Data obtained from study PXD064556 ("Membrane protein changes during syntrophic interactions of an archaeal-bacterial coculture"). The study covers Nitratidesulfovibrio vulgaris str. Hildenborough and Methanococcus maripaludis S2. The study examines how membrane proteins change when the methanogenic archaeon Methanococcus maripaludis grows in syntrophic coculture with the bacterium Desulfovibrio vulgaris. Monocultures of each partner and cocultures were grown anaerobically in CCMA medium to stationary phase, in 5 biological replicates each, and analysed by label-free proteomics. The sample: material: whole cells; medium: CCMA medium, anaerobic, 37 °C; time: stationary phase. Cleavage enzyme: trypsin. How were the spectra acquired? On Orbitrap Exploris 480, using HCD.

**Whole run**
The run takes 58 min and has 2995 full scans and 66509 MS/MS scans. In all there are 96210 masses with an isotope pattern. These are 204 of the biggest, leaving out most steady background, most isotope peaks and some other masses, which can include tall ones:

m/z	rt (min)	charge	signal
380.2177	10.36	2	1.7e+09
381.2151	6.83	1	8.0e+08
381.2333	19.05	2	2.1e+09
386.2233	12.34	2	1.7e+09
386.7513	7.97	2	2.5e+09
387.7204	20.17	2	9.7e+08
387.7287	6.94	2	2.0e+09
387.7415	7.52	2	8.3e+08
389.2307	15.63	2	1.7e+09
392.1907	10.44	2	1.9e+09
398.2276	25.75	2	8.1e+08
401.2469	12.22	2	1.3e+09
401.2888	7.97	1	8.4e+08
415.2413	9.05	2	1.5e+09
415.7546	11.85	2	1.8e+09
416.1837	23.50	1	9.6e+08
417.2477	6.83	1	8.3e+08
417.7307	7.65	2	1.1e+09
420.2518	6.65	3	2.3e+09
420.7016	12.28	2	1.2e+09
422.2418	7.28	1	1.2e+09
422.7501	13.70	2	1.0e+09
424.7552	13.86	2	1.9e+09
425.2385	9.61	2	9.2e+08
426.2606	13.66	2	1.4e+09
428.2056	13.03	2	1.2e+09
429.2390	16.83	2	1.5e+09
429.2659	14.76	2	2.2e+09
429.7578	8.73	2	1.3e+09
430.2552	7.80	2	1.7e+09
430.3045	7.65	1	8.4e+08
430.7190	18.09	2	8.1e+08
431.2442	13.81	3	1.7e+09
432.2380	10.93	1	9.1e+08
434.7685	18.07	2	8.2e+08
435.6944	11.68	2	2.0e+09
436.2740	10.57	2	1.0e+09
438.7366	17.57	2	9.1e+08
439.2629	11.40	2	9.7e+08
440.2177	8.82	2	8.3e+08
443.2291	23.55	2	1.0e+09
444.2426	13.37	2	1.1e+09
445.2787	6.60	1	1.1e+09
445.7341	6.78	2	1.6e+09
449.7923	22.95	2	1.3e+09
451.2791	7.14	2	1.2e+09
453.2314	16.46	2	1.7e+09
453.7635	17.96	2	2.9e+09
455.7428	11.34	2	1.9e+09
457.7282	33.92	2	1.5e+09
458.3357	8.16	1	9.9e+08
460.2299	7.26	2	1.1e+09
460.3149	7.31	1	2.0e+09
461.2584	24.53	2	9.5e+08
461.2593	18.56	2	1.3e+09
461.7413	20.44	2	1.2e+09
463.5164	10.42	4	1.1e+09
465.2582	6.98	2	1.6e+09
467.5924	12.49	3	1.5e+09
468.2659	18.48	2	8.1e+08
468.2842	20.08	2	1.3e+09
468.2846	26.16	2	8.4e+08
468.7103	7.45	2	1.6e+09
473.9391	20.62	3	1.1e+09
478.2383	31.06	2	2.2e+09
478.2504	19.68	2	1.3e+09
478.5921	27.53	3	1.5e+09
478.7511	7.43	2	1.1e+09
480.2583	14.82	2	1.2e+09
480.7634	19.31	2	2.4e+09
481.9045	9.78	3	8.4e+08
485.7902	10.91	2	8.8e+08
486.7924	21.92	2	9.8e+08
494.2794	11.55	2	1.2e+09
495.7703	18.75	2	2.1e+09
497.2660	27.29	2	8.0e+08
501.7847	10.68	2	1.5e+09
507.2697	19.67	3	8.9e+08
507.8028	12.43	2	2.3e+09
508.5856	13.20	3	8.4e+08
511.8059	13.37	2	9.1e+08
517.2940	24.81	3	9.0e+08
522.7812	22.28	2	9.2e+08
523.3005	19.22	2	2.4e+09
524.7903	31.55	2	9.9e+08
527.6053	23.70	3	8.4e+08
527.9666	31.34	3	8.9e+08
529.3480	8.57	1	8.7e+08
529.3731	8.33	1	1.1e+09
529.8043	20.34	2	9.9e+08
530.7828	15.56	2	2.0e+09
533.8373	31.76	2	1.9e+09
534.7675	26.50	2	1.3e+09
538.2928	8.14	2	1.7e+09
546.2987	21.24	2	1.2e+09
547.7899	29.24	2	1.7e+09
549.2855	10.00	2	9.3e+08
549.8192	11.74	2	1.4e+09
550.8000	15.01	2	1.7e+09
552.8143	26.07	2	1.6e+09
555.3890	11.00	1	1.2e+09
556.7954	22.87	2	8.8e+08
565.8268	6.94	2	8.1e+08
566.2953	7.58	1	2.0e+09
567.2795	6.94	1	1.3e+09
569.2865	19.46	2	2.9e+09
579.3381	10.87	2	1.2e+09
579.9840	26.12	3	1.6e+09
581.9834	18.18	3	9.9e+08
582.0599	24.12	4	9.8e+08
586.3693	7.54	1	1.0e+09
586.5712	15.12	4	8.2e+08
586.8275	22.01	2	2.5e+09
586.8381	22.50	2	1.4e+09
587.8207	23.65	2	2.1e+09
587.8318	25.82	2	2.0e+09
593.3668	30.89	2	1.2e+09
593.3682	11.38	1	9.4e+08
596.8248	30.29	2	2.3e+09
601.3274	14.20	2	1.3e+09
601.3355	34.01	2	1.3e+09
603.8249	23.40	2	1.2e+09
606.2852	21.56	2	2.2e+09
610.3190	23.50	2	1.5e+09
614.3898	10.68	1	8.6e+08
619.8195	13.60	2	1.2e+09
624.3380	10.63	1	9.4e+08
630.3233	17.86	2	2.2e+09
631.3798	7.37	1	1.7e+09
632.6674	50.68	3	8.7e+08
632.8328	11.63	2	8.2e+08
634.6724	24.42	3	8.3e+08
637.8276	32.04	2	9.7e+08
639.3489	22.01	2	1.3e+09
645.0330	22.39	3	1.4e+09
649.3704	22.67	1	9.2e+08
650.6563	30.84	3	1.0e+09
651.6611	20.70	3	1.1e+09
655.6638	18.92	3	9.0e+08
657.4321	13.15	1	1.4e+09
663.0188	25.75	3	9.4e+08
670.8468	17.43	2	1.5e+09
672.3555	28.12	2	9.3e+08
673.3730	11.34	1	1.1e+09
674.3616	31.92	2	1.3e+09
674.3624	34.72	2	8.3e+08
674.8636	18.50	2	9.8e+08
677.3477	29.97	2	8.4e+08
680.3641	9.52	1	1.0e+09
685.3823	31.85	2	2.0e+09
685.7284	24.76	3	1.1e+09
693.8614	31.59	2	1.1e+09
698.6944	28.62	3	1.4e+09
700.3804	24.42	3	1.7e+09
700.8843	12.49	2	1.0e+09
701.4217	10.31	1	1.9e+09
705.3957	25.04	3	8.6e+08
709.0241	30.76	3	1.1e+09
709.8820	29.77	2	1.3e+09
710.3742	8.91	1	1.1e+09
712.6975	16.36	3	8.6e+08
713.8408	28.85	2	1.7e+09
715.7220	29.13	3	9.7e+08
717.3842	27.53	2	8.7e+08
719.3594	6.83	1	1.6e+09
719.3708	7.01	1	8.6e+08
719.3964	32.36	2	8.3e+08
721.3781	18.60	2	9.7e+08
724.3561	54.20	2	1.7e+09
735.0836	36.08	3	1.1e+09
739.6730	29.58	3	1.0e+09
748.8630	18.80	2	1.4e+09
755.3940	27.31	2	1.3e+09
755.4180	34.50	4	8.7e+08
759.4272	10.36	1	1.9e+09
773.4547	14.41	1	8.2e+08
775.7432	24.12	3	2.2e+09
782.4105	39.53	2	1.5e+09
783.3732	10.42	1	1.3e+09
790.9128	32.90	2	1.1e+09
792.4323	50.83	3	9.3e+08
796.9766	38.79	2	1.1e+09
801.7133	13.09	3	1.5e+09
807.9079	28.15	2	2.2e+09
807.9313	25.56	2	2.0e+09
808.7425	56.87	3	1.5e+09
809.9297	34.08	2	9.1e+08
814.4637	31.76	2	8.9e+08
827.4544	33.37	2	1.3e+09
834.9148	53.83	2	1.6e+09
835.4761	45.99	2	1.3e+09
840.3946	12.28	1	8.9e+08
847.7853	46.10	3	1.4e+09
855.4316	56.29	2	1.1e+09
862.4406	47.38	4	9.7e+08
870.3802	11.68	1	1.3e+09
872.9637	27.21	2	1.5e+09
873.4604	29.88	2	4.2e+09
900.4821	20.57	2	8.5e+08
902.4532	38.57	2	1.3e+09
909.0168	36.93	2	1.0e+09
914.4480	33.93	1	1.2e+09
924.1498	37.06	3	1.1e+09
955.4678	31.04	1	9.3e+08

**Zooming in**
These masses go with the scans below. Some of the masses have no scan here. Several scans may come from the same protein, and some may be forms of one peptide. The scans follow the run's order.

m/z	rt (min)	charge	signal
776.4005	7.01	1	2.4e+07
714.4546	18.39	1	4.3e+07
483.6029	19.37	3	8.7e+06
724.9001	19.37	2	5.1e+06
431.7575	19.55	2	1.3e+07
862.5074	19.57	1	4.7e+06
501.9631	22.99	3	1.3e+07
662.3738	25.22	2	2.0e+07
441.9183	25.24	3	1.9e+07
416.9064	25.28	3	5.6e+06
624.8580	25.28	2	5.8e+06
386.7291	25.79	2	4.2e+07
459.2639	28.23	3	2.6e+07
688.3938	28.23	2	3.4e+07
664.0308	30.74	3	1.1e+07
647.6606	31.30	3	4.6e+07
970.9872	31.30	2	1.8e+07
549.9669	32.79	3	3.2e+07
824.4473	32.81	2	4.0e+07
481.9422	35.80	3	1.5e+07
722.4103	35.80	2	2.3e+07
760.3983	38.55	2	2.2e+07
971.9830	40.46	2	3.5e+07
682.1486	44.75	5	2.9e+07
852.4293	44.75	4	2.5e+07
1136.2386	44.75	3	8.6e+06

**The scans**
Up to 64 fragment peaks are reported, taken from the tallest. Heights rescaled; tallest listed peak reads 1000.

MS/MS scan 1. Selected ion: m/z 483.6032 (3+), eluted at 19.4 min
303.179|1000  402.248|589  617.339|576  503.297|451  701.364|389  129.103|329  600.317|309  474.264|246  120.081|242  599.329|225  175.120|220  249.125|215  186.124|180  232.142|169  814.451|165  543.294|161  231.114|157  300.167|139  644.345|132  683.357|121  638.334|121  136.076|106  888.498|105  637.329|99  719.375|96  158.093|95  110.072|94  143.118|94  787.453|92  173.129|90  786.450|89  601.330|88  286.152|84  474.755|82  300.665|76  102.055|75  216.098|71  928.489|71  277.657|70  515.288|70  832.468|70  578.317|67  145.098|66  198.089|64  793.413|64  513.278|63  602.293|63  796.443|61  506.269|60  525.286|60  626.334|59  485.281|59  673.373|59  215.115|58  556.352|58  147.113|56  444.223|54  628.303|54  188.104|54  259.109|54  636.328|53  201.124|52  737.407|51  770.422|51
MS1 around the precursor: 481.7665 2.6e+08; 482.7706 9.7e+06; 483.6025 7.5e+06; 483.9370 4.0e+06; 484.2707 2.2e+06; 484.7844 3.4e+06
Candidate: EFGKVTGINTVAGR
Est. probability: 99%
Protein: Small ribosomal subunit protein uS2 (rps2, Q6LZG2, Methanococcus maripaludis)
Fragment annotation:
y3: 303.179
y4: 402.248
y6: 617.339
y5: 503.297
b7-H2O: 701.364
y6-NH3: 600.317
immonium F: 120.081
y6-H2O: 599.329
y1: 175.120
a2: 249.125
int GK: 186.124
y2: 232.142
b8-H2O: 814.451
b5-H2O: 543.294
y6-H2O^2: 300.167
b6-H2O: 644.345
y9: 888.498
b7: 719.375
y1-NH3: 158.093
y8: 787.453
int VT-CO: 173.129
y3-NH3: 286.152
a1: 102.055
int NT: 216.098
b9-H2O: 928.489
b8: 832.468
int NT-H2O: 198.089
y5-H2O: 485.281
y2-NH3: 215.115
b4-H2O: 444.223
int NT-CO: 188.104
b2-H2O: 259.109
int VT: 201.124
y8-NH3: 770.422

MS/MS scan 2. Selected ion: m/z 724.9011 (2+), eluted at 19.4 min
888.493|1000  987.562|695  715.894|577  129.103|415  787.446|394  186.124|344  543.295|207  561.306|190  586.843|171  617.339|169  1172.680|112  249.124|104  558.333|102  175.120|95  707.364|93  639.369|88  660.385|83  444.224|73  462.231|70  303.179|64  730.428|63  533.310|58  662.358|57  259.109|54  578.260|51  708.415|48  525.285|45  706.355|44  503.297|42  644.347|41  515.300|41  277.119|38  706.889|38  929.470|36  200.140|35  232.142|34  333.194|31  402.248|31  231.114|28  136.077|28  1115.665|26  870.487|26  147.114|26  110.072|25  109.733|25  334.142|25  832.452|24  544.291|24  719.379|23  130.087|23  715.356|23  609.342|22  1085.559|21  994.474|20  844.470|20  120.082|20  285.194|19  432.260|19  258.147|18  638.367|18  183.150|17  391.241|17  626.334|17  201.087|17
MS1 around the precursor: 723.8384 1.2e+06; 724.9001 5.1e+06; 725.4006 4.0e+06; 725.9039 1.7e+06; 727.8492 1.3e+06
Same neutral mass as scan 1, at another charge and at about the same time. Recurring here: scan 1's y1, y2, y3, y4, y5, y6, y8 and y9.
Candidate: EFGKVTGINTVAGR
Est. probability: 99%
Protein: Small ribosomal subunit protein uS2 (rps2, Q6LZG2, Methanococcus maripaludis)
Fragment annotation:
y9: 888.493
y10: 987.562
p-H2O^2: 715.894
y8: 787.446
int GK: 186.124
b5-H2O: 543.295
b5: 561.306
y12^2: 586.843
y6: 617.339
y12: 1172.680
a2: 249.124
y11^2: 558.333
y1: 175.120
y13^2: 660.385
b4-H2O: 444.224
y3: 303.179
y7: 730.428
a5: 533.310
b6: 662.358
b2-H2O: 259.109
y5: 503.297
b6-H2O: 644.347
b2: 277.119
b9-NH3: 929.470
y2: 232.142
int FGK: 333.194
y4: 402.248
y11: 1115.665
y9-H2O: 870.487
b3: 334.142
b7: 719.379
immonium F: 120.082
int GKV: 285.194
int FGKV: 432.260
int VTG: 258.147

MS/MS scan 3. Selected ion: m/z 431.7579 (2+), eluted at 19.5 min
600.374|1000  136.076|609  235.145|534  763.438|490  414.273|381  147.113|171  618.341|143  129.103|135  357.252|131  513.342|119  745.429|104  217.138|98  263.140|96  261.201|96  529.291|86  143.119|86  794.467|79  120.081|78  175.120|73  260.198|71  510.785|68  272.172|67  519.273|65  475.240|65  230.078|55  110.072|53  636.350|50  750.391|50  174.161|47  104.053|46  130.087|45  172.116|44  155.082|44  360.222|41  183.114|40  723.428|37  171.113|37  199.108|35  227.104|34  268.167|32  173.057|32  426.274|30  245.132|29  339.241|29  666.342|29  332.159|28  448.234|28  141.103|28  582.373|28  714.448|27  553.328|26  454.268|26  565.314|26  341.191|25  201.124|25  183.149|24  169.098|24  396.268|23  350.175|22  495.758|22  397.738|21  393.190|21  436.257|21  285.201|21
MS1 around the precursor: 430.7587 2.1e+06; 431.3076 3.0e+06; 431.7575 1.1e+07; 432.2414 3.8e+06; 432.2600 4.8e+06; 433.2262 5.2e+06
Candidate: VYSVGPLK
Est. probability: 99%
Protein: Small ribosomal subunit protein uS2 (rps2, Q6LZG2, Methanococcus maripaludis)
Fragment annotation:
y6: 600.374
immonium Y: 136.076
a2: 235.145
y7: 763.438
y4: 414.273
y1: 147.113
y1-H2O: 129.103
y3: 357.252
y5: 513.342
y7-H2O: 745.429
b2: 263.140
y2: 260.198
y1-NH3: 130.087
int GP: 155.082
int GPL: 268.167
b2-H2O: 245.132
y3-H2O: 339.241
b3-H2O: 332.159
b3: 350.175

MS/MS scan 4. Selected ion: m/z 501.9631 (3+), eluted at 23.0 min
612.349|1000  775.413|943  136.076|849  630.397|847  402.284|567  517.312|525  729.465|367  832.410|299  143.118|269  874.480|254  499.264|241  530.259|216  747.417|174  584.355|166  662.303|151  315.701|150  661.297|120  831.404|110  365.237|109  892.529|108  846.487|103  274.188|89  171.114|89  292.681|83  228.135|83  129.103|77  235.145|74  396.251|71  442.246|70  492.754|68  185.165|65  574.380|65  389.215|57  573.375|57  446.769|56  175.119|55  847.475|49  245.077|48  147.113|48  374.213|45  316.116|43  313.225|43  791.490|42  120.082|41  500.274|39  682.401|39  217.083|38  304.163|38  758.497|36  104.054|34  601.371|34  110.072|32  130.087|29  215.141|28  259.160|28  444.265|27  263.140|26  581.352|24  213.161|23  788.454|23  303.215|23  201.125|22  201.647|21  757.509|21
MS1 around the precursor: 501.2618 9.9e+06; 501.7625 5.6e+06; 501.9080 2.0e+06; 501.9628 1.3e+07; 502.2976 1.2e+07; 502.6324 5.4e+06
Candidate: VRADGLYVLDVRK
Est. probability: 99%
Protein: Small ribosomal subunit protein uS2 (rps2, Q6LZG2, Methanococcus maripaludis)
Fragment annotation:
b6: 612.349
b7: 775.413
immonium Y: 136.076
y5: 630.397
y3: 402.284
y4: 517.312
y6: 729.465
b8: 874.480
b5: 499.264
a7: 747.417
a6: 584.355
y5^2: 315.701
y6^2: 365.237
y7: 892.529
a8: 846.487
y1-H2O: 129.103
int YV-CO: 235.145
b4: 442.246
int VL-CO: 185.165
y7^2: 446.769
y1: 147.113
y1-NH3: 130.087
y4^2: 259.160
int YV: 263.140
int VL: 213.161
y2: 303.215
y3^2: 201.647
Looks chimeric with: GIGLMPEER (2+), giving b2 171.114, y1 175.119, b3 228.135, y2 304.163, y4 530.259, y5 661.297, y7 831.404

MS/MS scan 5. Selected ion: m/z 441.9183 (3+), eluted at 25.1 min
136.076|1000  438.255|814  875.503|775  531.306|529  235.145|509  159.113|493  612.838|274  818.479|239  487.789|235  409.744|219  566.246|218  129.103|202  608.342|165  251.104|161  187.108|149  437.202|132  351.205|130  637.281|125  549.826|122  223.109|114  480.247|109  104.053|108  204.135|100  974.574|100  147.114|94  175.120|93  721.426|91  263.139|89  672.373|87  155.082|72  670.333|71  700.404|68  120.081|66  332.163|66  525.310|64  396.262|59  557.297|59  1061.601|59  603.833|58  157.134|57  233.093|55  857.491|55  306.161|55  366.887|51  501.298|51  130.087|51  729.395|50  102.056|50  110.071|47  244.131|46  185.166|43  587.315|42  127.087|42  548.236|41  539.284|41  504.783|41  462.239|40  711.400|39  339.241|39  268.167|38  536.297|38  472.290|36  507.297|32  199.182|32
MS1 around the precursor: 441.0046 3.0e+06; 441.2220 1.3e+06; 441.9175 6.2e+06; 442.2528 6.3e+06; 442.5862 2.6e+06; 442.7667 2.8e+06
Relative to scan 3, this peptide measures about 461.23 Da heavier. Recurring here: that scan's b2 and y1. Shifted by that mass: that scan's y2 to 721.426 (y6 here), y3 to 818.479 (y7 here), y4 to 875.503 (y8 here), y5 to 974.574 (y9 here), y6 to 1061.601 (y10 here).
Candidate: VYSVGPLKEFGK
Est. probability: 99%
Protein: Small ribosomal subunit protein uS2 (rps2, Q6LZG2, Methanococcus maripaludis)
Fragment annotation:
immonium Y: 136.076
y8^2: 438.255
y8: 875.503
y10^2: 531.306
a2: 235.145
y11^2: 612.838
y7: 818.479
y9^2: 487.789
y7^2: 409.744
y1-H2O: 129.103
y5: 608.342
int YS: 251.104
y2-NH3: 187.108
y3: 351.205
int YS-CO: 223.109
y4: 480.247
y2: 204.135
y9: 974.574
y1: 147.114
y6: 721.426
b2: 263.139
int PLKEFG: 672.373
int GP: 155.082
immonium F: 120.081
b3-H2O: 332.163
int GPLK: 396.262
y10: 1061.601
y11-H2O^2: 603.833
int YS-H2O: 233.093
y8-H2O: 857.491
y1-NH3: 130.087
immonium E: 102.056
int SVG: 244.131
int GP-CO: 127.087
y4-H2O: 462.239
int PLK: 339.241
int GPL: 268.167
Looks chimeric with: EKALDMAEMMR (3+), giving y1 175.120, y2 306.161, y3 437.202, b5 557.297, y4 566.246, y5 637.281

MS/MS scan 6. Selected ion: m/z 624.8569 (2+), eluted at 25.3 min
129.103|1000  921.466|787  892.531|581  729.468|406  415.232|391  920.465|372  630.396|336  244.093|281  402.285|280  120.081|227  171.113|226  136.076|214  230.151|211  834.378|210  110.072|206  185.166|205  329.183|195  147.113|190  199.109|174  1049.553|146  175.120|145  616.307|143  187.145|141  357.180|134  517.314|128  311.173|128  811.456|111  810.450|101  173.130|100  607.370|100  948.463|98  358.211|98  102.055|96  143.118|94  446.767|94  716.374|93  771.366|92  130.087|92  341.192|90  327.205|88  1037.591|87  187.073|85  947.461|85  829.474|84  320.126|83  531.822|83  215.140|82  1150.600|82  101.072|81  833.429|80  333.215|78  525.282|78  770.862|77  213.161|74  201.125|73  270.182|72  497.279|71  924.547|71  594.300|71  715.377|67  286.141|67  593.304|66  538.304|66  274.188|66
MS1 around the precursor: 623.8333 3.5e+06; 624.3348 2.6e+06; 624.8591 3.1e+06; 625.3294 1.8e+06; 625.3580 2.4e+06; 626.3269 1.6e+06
Compared with scan 4, the neutral mass is about 255.17 Da lighter. Shared peaks include scan 4's y1, y3, y4, y5, y6, y7 and y7^2. Moved by the same mass: scan 4's b4 to 187.073 (b2 here), b5 to 244.093 (b3 here), b6 to 357.180 (b4 here).
Candidate: ADGLYVLDVRK
Est. probability: 99%
Protein: Small ribosomal subunit protein uS2 (rps2, Q6LZG2, Methanococcus maripaludis)
Fragment annotation:
y1-H2O: 129.103
y7: 892.531
y6: 729.468
y5: 630.396
b3: 244.093
y3: 402.285
immonium Y: 136.076
a4: 329.183
y1: 147.113
b4: 357.180
y4: 517.314
y7^2: 446.767
y1-NH3: 130.087
b2: 187.073
y9^2: 531.822
int DGL: 286.141

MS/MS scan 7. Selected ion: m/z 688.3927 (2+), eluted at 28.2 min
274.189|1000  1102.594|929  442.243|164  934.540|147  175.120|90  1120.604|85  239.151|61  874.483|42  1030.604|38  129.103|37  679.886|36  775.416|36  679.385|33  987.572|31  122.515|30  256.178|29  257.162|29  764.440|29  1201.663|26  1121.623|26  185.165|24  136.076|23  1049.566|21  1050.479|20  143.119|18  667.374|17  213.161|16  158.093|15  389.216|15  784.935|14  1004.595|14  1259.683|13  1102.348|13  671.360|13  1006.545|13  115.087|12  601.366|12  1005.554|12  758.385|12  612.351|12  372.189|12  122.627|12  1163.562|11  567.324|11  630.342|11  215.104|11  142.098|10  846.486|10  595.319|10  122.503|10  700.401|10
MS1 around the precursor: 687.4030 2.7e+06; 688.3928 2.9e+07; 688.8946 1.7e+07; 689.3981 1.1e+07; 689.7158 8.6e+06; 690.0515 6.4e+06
Against scan 4, the neutral mass is about 128.10 Da lighter. The peaks in common include scan 4's b4, b6, b7 and b8. Shifted by that mass: scan 4's y2 to 175.120 (y1 here), y3 to 274.189 (y2 here), y4 to 389.216 (y3 here), y6 to 601.366 (y5 here), y7 to 764.440 (y6 here).
Candidate: VRADGLYVLDVR
Est. probability: 99%
Protein: Small ribosomal subunit protein uS2 (rps2, Q6LZG2, Methanococcus maripaludis)
Fragment annotation:
y2: 274.189
b10: 1102.594
b4: 442.243
y8: 934.540
y1: 175.120
y10: 1120.604
b2-NH3: 239.151
b8: 874.483
p-H2O^2 13C: 679.886
b7: 775.416
p-H2O^2: 679.385
b9: 987.572
b2: 256.178
y2-NH3: 257.162
y6: 764.440
b11: 1201.663
int VL-CO: 185.165
immonium Y: 136.076
y9: 1049.566
int VL: 213.161
y1-NH3: 158.093
y3: 389.216
y11-NH3: 1259.683
y5: 601.366
b7-NH3: 758.385
b6: 612.351
y3-NH3: 372.189
y11-NH3^2: 630.342
int DV: 215.104
a8: 846.486
b6-NH3: 595.319

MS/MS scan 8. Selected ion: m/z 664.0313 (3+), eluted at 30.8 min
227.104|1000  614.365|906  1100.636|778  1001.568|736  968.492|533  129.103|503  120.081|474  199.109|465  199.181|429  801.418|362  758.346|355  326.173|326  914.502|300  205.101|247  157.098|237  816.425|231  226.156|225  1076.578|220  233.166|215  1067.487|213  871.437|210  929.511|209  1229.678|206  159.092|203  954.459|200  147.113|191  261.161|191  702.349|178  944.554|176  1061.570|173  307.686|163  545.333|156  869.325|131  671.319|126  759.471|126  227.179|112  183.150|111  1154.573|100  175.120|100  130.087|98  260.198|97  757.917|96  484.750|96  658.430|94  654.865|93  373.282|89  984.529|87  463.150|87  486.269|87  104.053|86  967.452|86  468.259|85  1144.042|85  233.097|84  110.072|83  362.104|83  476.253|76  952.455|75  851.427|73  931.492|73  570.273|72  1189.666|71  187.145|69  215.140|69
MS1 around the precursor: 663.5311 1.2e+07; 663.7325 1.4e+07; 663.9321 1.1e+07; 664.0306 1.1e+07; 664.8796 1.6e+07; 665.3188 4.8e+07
Candidate: KFAEPEVLFLSDPRVDK
Est. probability: 99%
Protein: Small ribosomal subunit protein uS2 (rps2, Q6LZG2, Methanococcus maripaludis)
Fragment annotation:
y5: 614.365
y1-H2O: 129.103
immonium F: 120.081
b7: 801.418
int PEV: 326.173
b8: 914.502
y7: 816.425
y9: 1076.578
y8: 929.511
y1: 147.113
b6: 702.349
b9: 1061.570
y5^2: 307.686
y1-NH3: 130.087
y13^2: 757.917
int DPRV: 468.259
b4: 476.253
y16^2: 931.492
y10: 1189.666
Looks chimeric with: ILTMDDLPKPDHTKVDSHDWPLSTTMYR (5+), giving y1 175.120, b2 227.179, y4 570.273, y5 671.319, y7 871.437, y8 968.492, y9 1154.573

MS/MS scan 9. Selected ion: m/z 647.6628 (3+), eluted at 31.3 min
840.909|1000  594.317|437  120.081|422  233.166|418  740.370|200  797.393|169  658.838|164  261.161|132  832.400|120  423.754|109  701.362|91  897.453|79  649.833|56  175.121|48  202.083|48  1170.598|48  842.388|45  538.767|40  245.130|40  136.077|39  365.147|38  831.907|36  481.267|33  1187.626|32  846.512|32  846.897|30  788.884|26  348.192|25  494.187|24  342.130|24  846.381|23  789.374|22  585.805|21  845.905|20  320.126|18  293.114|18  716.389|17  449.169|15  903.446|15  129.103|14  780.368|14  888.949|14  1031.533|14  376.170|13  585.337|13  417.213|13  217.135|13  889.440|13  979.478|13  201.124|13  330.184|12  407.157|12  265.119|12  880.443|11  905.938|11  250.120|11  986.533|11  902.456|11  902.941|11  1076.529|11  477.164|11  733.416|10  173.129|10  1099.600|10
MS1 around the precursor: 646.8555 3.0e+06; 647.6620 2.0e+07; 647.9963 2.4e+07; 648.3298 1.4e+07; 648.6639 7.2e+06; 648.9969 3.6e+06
Candidate: FLSNYEPEDIMAVTRR
Est. probability: 99%
Protein: Small ribosomal subunit protein uS2 (rps2, Q6LZG2, Methanococcus maripaludis)
Fragment annotation:
y14^2: 840.909
y10^2: 594.317
immonium F: 120.081
a2: 233.166
y12^2: 740.370
y13^2: 797.393
y11^2: 658.838
b2: 261.161
y14-NH3^2: 832.400
y7^2: 423.754
y15^2: 897.453
y11-H2O^2: 649.833
y1: 175.121
int SN: 202.083
y10-NH3: 1170.598
immonium Y: 136.077
int SNY: 365.147
y14-H2O^2: 831.907
y8^2: 481.267
y10: 1187.626
y13-NH3^2: 788.884
b3: 348.192
int SNYE: 494.187
int PED: 342.130
y10-NH3^2: 585.805
int YE: 293.114
y6-NH3: 716.389
int LS: 201.124
b3-H2O: 330.184
int NYE: 407.157
int YE-CO: 265.119
y6: 733.416
int LS-CO: 173.129

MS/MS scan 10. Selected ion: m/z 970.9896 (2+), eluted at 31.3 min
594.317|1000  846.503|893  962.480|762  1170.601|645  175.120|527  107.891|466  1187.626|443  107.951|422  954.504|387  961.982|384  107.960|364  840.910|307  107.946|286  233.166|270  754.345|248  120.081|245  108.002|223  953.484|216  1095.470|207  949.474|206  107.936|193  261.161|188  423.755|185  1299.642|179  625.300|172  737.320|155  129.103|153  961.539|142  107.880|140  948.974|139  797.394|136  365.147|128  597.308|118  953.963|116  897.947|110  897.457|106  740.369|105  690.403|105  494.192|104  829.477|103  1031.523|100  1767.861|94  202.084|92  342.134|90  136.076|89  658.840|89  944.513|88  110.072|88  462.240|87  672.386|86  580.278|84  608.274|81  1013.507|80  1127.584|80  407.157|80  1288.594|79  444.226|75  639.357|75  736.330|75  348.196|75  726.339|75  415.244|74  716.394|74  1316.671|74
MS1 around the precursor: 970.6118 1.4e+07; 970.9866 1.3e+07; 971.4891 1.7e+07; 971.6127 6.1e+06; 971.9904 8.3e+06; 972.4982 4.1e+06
The same neutral mass as scan 9, at another charge and at about the same time. Recurring here: scan 9's y1, y10, y10^2, y11^2, y12^2, y13^2, y14^2 and y15^2.
Candidate: FLSNYEPEDIMAVTRR
Est. probability: 99%
Protein: Small ribosomal subunit protein uS2 (rps2, Q6LZG2, Methanococcus maripaludis)
Fragment annotation:
y10^2: 594.317
y7: 846.503
p-NH3^2: 962.480
y10-NH3: 1170.601
y1: 175.120
y10: 1187.626
p-H2O^2: 961.982
y14^2: 840.910
a2: 233.166
b6: 754.345
immonium F: 120.081
b9: 1095.470
b2: 261.161
y11-NH3: 1299.642
b5: 625.300
b6-NH3: 737.320
y8: 961.539
y13^2: 797.394
int SNY: 365.147
a5: 597.308
y15^2: 897.457
y12^2: 740.369
int SNYE: 494.192
y7-NH3: 829.477
int SN: 202.084
int PED: 342.134
immonium Y: 136.076
y11^2: 658.840
b4: 462.240
b5-NH3: 608.274
int NYE: 407.157
b4-H2O: 444.226
b6-H2O: 736.330
b3: 348.196
y3-NH3: 415.244
y6-NH3: 716.394
y11: 1316.671

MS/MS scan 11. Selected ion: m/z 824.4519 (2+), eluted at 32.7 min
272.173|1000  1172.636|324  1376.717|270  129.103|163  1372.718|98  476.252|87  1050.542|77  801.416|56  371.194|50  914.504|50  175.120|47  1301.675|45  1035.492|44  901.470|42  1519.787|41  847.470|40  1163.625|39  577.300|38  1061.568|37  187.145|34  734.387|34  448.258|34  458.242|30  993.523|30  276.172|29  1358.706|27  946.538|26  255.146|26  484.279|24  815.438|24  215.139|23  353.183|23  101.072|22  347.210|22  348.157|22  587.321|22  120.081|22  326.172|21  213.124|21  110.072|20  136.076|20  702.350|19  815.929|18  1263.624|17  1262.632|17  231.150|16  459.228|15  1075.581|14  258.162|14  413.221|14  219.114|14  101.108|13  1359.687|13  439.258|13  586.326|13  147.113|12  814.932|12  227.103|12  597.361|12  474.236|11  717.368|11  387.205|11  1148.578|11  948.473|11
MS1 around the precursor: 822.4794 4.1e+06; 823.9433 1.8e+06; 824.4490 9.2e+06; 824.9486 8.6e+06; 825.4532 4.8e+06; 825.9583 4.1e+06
Relative to scan 8, the neutral mass is about 342.18 Da lighter. Recurring here: scan 8's b4, b6, b7, b8 and b9. Shifted by that mass: scan 8's y7 to 474.236 (y4 here), y8 to 587.321 (y5 here), y9 to 734.387 (y6 here), y10 to 847.470 (y7 here).
Candidate: KFAEPEVLFLSDPR
Est. probability: 90%
Protein: Small ribosomal subunit protein uS2 (rps2, Q6LZG2, Methanococcus maripaludis)
Fragment annotation:
y2: 272.173
y10: 1172.636
b12: 1376.717
y12: 1372.718
b4: 476.252
b7: 801.416
b8: 914.504
y1: 175.120
y11: 1301.675
y13: 1519.787
y7: 847.470
b9: 1061.568
y6: 734.387
a4: 448.258
b4-H2O: 458.242
b2: 276.172
b12-H2O: 1358.706
y8: 946.538
y2-NH3: 255.146
p-H2O^2: 815.438
b3: 347.210
int FAE: 348.157
y5: 587.321
immonium F: 120.081
int PEV: 326.172
b6: 702.350
p-NH3^2: 815.929
b4-NH3: 459.228
y9: 1075.581
b2-H2O: 258.162
int FA: 219.114
a1: 101.108
b12-NH3: 1359.687
int PEVL: 439.258
int PEVLF: 586.326
int EP: 227.103
y4: 474.236
y6-NH3: 717.368
y3: 387.205

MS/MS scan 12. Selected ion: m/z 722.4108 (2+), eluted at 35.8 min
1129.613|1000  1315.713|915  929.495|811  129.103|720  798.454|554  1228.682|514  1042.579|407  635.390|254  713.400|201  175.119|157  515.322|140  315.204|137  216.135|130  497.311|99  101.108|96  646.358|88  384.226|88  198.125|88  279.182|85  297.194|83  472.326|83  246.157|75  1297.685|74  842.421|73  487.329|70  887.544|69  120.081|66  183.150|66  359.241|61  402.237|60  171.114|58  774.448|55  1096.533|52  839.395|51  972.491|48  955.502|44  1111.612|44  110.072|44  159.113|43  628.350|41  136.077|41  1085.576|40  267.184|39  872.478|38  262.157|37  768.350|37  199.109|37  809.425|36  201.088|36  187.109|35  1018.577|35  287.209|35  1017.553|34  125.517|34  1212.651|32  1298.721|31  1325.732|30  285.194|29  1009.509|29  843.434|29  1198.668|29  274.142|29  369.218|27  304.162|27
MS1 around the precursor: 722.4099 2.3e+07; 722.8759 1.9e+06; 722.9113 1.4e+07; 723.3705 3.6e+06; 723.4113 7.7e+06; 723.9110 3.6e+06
Candidate: KSVSLMYYLIAR
Est. probability: 99%
Protein: Small ribosomal subunit protein uS2 (rps2, Q6LZG2, Methanococcus maripaludis)
Fragment annotation:
y9: 1129.613
y11: 1315.713
y7: 929.495
y6: 798.454
y10: 1228.682
y8: 1042.579
y5: 635.390
p-H2O^2: 713.400
y1: 175.119
b5: 515.322
b3: 315.204
b2: 216.135
b5-H2O: 497.311
a1: 101.108
b6: 646.358
b4-H2O: 384.226
b2-H2O: 198.125
b3-H2O: 297.194
y4: 472.326
y2: 246.157
a5: 487.329
y3: 359.241
b4: 402.237
b8: 972.491
y9-H2O: 1111.612
int SV-CO: 159.113
b6-H2O: 628.350
immonium Y: 136.077
b9: 1085.576
b2-NH3: 199.109
b7: 809.425
int SV: 187.109
a3: 287.209
b10: 1198.668
int SVS: 274.142

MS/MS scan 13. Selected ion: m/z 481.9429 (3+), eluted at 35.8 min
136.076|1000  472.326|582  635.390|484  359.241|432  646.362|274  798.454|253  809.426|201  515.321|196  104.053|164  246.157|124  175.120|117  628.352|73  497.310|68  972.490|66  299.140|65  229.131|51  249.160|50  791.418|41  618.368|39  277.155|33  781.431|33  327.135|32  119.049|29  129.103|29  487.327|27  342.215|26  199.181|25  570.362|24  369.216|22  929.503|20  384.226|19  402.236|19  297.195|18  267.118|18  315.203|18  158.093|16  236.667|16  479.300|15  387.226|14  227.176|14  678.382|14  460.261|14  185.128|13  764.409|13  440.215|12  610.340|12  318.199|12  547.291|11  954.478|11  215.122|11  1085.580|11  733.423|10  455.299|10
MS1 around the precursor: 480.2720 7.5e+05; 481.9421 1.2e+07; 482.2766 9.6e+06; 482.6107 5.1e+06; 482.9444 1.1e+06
The same neutral mass as scan 12, in a different charge state and at about the same time. Recurring here: scan 12's b9, y1, y2, y3, y4, y5, y6 and y7.
Candidate: KSVSLMYYLIAR
Est. probability: 99%
Protein: Small ribosomal subunit protein uS2 (rps2, Q6LZG2, Methanococcus maripaludis)
Fragment annotation:
immonium Y: 136.076
y4: 472.326
y5: 635.390
y3: 359.241
b6: 646.362
y6: 798.454
b7: 809.426
b5: 515.321
immonium M: 104.053
y2: 246.157
y1: 175.120
b6-H2O: 628.352
b5-H2O: 497.310
b8: 972.490
int YY-CO: 299.140
y2-NH3: 229.131
b5-H2O^2: 249.160
b7-H2O: 791.418
y5-NH3: 618.368
int YL: 277.155
y6-NH3: 781.431
int YY: 327.135
a5: 487.327
y3-NH3: 342.215
int LI-CO: 199.181
y7: 929.503
b4-H2O: 384.226
b4: 402.236
b3-H2O: 297.195
b3: 315.203
y1-NH3: 158.093
y4^2: 236.667
int SVSL: 387.226
int LI: 227.176
int IA: 185.128
y5^2: 318.199
b8-H2O: 954.478
b9: 1085.580
y4-NH3: 455.299

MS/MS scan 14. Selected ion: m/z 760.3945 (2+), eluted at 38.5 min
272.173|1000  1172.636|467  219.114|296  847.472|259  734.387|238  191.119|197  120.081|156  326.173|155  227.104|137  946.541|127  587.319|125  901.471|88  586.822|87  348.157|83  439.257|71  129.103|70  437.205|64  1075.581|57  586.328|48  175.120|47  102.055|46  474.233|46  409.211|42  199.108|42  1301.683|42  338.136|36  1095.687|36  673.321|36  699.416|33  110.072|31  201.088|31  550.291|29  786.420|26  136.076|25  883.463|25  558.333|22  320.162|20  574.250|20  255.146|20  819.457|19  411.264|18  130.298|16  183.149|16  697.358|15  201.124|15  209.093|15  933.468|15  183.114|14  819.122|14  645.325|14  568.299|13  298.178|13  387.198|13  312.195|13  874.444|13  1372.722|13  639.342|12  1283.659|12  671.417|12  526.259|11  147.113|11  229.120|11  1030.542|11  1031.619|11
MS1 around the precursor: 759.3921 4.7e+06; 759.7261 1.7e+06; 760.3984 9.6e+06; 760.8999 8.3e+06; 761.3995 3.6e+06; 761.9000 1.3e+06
Relative to scan 11, this peptide measures about 128.11 Da lighter. Recurring here: scan 11's y5, y6, y7, y8, y9, y10, y11 and y12. Moved by the same mass: that scan's b6 to 574.250 (b5 here), b9 to 933.468 (b8 here).
Candidate: FAEPEVLFLSDPR
Est. probability: 99%
Protein: Small ribosomal subunit protein uS2 (rps2, Q6LZG2, Methanococcus maripaludis)
Fragment annotation:
y2: 272.173
y10: 1172.636
b2: 219.114
y7: 847.472
y6: 734.387
a2: 191.119
immonium F: 120.081
int PEV: 326.173
int EP: 227.104
y8: 946.541
y5: 587.319
y10^2: 586.822
b3: 348.157
int PEVL: 439.257
y9: 1075.581
int PEVLF: 586.328
y1: 175.120
immonium E: 102.055
y4: 474.233
int EP-CO: 199.108
y11: 1301.683
b6: 673.321
int AE: 201.088
a3: 320.162
b5: 574.250
y2-NH3: 255.146
int LS: 201.124
int EP-H2O: 209.093
b8: 933.468
int LS-H2O: 183.114
a6: 645.325
y3: 387.198
y12: 1372.722
y11-H2O: 1283.659
int EV: 229.120

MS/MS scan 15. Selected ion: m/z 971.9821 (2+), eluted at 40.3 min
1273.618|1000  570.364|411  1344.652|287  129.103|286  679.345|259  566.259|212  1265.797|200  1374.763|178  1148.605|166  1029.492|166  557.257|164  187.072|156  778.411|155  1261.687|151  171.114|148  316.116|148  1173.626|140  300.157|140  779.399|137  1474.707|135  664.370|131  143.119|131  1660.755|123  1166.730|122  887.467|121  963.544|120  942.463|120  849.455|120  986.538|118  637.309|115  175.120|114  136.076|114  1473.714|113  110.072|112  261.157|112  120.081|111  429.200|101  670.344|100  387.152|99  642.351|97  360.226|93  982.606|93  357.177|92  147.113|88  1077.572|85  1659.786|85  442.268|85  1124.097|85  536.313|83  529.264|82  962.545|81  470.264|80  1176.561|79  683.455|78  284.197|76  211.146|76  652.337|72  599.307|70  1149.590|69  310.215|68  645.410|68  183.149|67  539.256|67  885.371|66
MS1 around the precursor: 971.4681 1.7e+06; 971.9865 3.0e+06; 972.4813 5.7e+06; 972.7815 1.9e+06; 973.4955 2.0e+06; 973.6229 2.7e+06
Candidate: GLIGEEAPFSYDQFLEK
Est. probability: 99%
Protein: Small ribosomal subunit protein uS2 (rps2, Q6LZG2, Methanococcus maripaludis)
Fragment annotation:
y10: 1273.618
y11: 1344.652
y1-H2O: 129.103
y8: 1029.492
b2: 171.114
int GEE: 316.116
y6: 779.399
y12 13C: 1474.707
y5: 664.370
a2: 143.119
y7: 942.463
y10^2: 637.309
immonium Y: 136.076
y12: 1473.714
immonium F: 120.081
b7: 670.344
int GEEA: 387.152
a7: 642.351
y1: 147.113
a5: 442.268
y4: 536.313
b5: 470.264
y9: 1176.561
b3: 284.197
b7-H2O: 652.337
b6: 599.307
Looks chimeric with: EAVEHIVALDAILPIVNK (2+), giving y2 261.157, b3 300.157, y3 360.226, b4 429.200, b5 566.259, y5 570.364, b6 679.345, b7 778.411, b8 849.455, b11 1148.605, b12 1261.687, y12 1265.797, b13 1374.763

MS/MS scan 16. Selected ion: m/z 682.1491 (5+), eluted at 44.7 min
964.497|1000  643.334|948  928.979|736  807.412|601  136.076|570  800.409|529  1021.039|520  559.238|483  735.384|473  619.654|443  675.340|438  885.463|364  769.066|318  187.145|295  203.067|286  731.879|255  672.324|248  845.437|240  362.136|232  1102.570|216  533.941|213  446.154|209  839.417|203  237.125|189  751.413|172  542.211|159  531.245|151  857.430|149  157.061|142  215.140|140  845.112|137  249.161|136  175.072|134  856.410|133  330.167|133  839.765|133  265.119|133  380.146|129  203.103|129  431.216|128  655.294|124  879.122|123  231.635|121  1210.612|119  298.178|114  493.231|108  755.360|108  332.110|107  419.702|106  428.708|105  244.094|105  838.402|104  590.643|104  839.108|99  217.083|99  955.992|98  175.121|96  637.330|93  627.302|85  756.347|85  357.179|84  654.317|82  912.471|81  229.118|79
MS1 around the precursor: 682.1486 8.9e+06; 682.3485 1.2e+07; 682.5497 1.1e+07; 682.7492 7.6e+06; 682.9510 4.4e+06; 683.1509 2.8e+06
Candidate: SDENLLTTLDTYLASGIHIGTQQKTEDMRR
Est. probability: 99%
Protein: Small ribosomal subunit protein uS2 (rps2, Q6LZG2, Methanococcus maripaludis)
Fragment annotation:
y17^2: 964.497
y17^3: 643.334
y16^2: 928.979
y21^3: 807.412
immonium Y: 136.076
y13^2: 800.409
y18^2: 1021.039
b5: 559.238
y19^3: 735.384
y16^3: 619.654
y11^2: 675.340
y15^2: 885.463
y20^3: 769.066
int LT-CO: 187.145
b2: 203.067
y12^2: 731.879
b6: 672.324
int DTY-H2O: 362.136
y19^2: 1102.570
y13^3: 533.941
b4: 446.154
int TY-CO: 237.125
b5-NH3: 542.211
a5: 531.245
int LT: 215.140
a2: 175.072
b8-H2O: 856.410
int TLD: 330.167
int TY: 265.119
int DTY: 380.146
int TT: 203.103
int TTLD: 431.216
b6-NH3: 655.294
y3^2: 231.635
y21^2: 1210.612
int LDTY: 493.231
b7-H2O: 755.360
b3: 332.110
int EN: 244.094
y15^3: 590.643
int DT: 217.083
y17-NH3^2: 955.992
y1: 175.121
b7-NH3: 756.347
int ENL: 357.179
b6-H2O: 654.317
y24^3: 912.471
int LD: 229.118

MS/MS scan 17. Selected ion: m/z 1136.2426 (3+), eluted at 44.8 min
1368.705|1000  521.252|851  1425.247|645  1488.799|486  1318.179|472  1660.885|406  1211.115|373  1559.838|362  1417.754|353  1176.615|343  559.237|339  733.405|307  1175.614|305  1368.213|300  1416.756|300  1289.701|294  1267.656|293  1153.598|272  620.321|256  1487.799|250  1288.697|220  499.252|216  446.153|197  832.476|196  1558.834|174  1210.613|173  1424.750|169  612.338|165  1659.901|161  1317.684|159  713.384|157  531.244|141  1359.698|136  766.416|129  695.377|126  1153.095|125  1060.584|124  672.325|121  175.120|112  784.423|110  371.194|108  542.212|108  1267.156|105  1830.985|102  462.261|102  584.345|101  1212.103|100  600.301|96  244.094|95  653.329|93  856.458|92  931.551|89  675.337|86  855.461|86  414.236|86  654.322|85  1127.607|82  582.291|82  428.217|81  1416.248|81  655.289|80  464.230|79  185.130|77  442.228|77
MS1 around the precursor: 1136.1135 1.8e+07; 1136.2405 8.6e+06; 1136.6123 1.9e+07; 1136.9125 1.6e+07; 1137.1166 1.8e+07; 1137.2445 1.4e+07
Same neutral mass as scan 16, in a different charge state and at about the same time. Shared peaks include scan 16's b4, b5, b6, y1, y11^2 and y21^2.
Candidate: SDENLLTTLDTYLASGIHIGTQQKTEDMRR
Est. probability: 90%
Protein: Small ribosomal subunit protein uS2 (rps2, Q6LZG2, Methanococcus maripaludis)
Fragment annotation:
y23^2 13C: 1318.179
y21^2 13C: 1211.115
b5: 559.237
y24^2: 1368.213
y22^2 13C: 1267.656
y20^2 13C: 1153.598
b4: 446.153
y21^2: 1210.613
y25^2: 1424.750
y23^2: 1317.684
a5: 531.244
y24-NH3^2: 1359.698
y20^2: 1153.095
b6: 672.325
y1: 175.120
b5-NH3: 542.212
y22^2: 1267.156
y3: 462.261
y11^2: 675.337
b6-H2O: 654.322
y25-NH3^2: 1416.248
b6-NH3: 655.289
Looks chimeric with: ALADAGLTAAQIDEVVLVGGMTR (2+), giving b2 185.130, b4 371.194, y4 464.230, b6 499.252, y5 521.252, b7 612.338, y6 620.321, b8 713.384, y7 733.405, b9 784.423, y8 832.476, b10 855.461, y9 931.551, y10 1060.584, y11 1175.614, y12 1288.697, y13 1416.756, y14 1487.799, y15 1558.834

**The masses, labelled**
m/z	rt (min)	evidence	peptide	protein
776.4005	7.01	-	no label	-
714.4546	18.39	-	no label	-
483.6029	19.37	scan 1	EFGKVTGINTVAGR	rps2
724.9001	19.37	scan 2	EFGKVTGINTVAGR	rps2
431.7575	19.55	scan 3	VYSVGPLK	rps2
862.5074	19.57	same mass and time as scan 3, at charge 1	VYSVGPLK	rps2
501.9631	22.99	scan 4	VRADGLYVLDVRK	rps2
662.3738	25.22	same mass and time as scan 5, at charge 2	VYSVGPLKEFGK	rps2
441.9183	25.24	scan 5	VYSVGPLKEFGK	rps2
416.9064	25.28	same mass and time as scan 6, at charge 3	ADGLYVLDVRK	rps2
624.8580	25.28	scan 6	ADGLYVLDVRK	rps2
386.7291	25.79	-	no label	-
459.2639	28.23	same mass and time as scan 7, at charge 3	VRADGLYVLDVR	rps2
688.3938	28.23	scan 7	VRADGLYVLDVR	rps2
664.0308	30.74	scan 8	KFAEPEVLFLSDPRVDK	rps2
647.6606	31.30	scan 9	FLSNYEPEDIMAVTRR	rps2
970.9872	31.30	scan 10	FLSNYEPEDIMAVTRR	rps2
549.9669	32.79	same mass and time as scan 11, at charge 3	KFAEPEVLFLSDPR	rps2
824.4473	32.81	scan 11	KFAEPEVLFLSDPR	rps2
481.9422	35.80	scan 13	KSVSLMYYLIAR	rps2
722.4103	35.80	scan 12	KSVSLMYYLIAR	rps2
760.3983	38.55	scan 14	FAEPEVLFLSDPR	rps2
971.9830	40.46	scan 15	GLIGEEAPFSYDQFLEK	rps2
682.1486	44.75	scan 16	SDENLLTTLDTYLASGIHIGTQQKTEDMRR	rps2
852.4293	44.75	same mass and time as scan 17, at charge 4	SDENLLTTLDTYLASGIHIGTQQKTEDMRR	rps2
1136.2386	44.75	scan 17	SDENLLTTLDTYLASGIHIGTQQKTEDMRR	rps2

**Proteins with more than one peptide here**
- Scans 1, 2, 3, 4, 5, 6, 7, 8, 9, 10, 11, 12, 13, 14, 15, 16 and 17: 13 peptides of Small ribosomal subunit protein uS2 (rps2, Q6LZG2, Methanococcus maripaludis). These scans cover residues 2-31, 36-48, 59-96, 109-125, 163-174 and 181-197 of its 220 residues.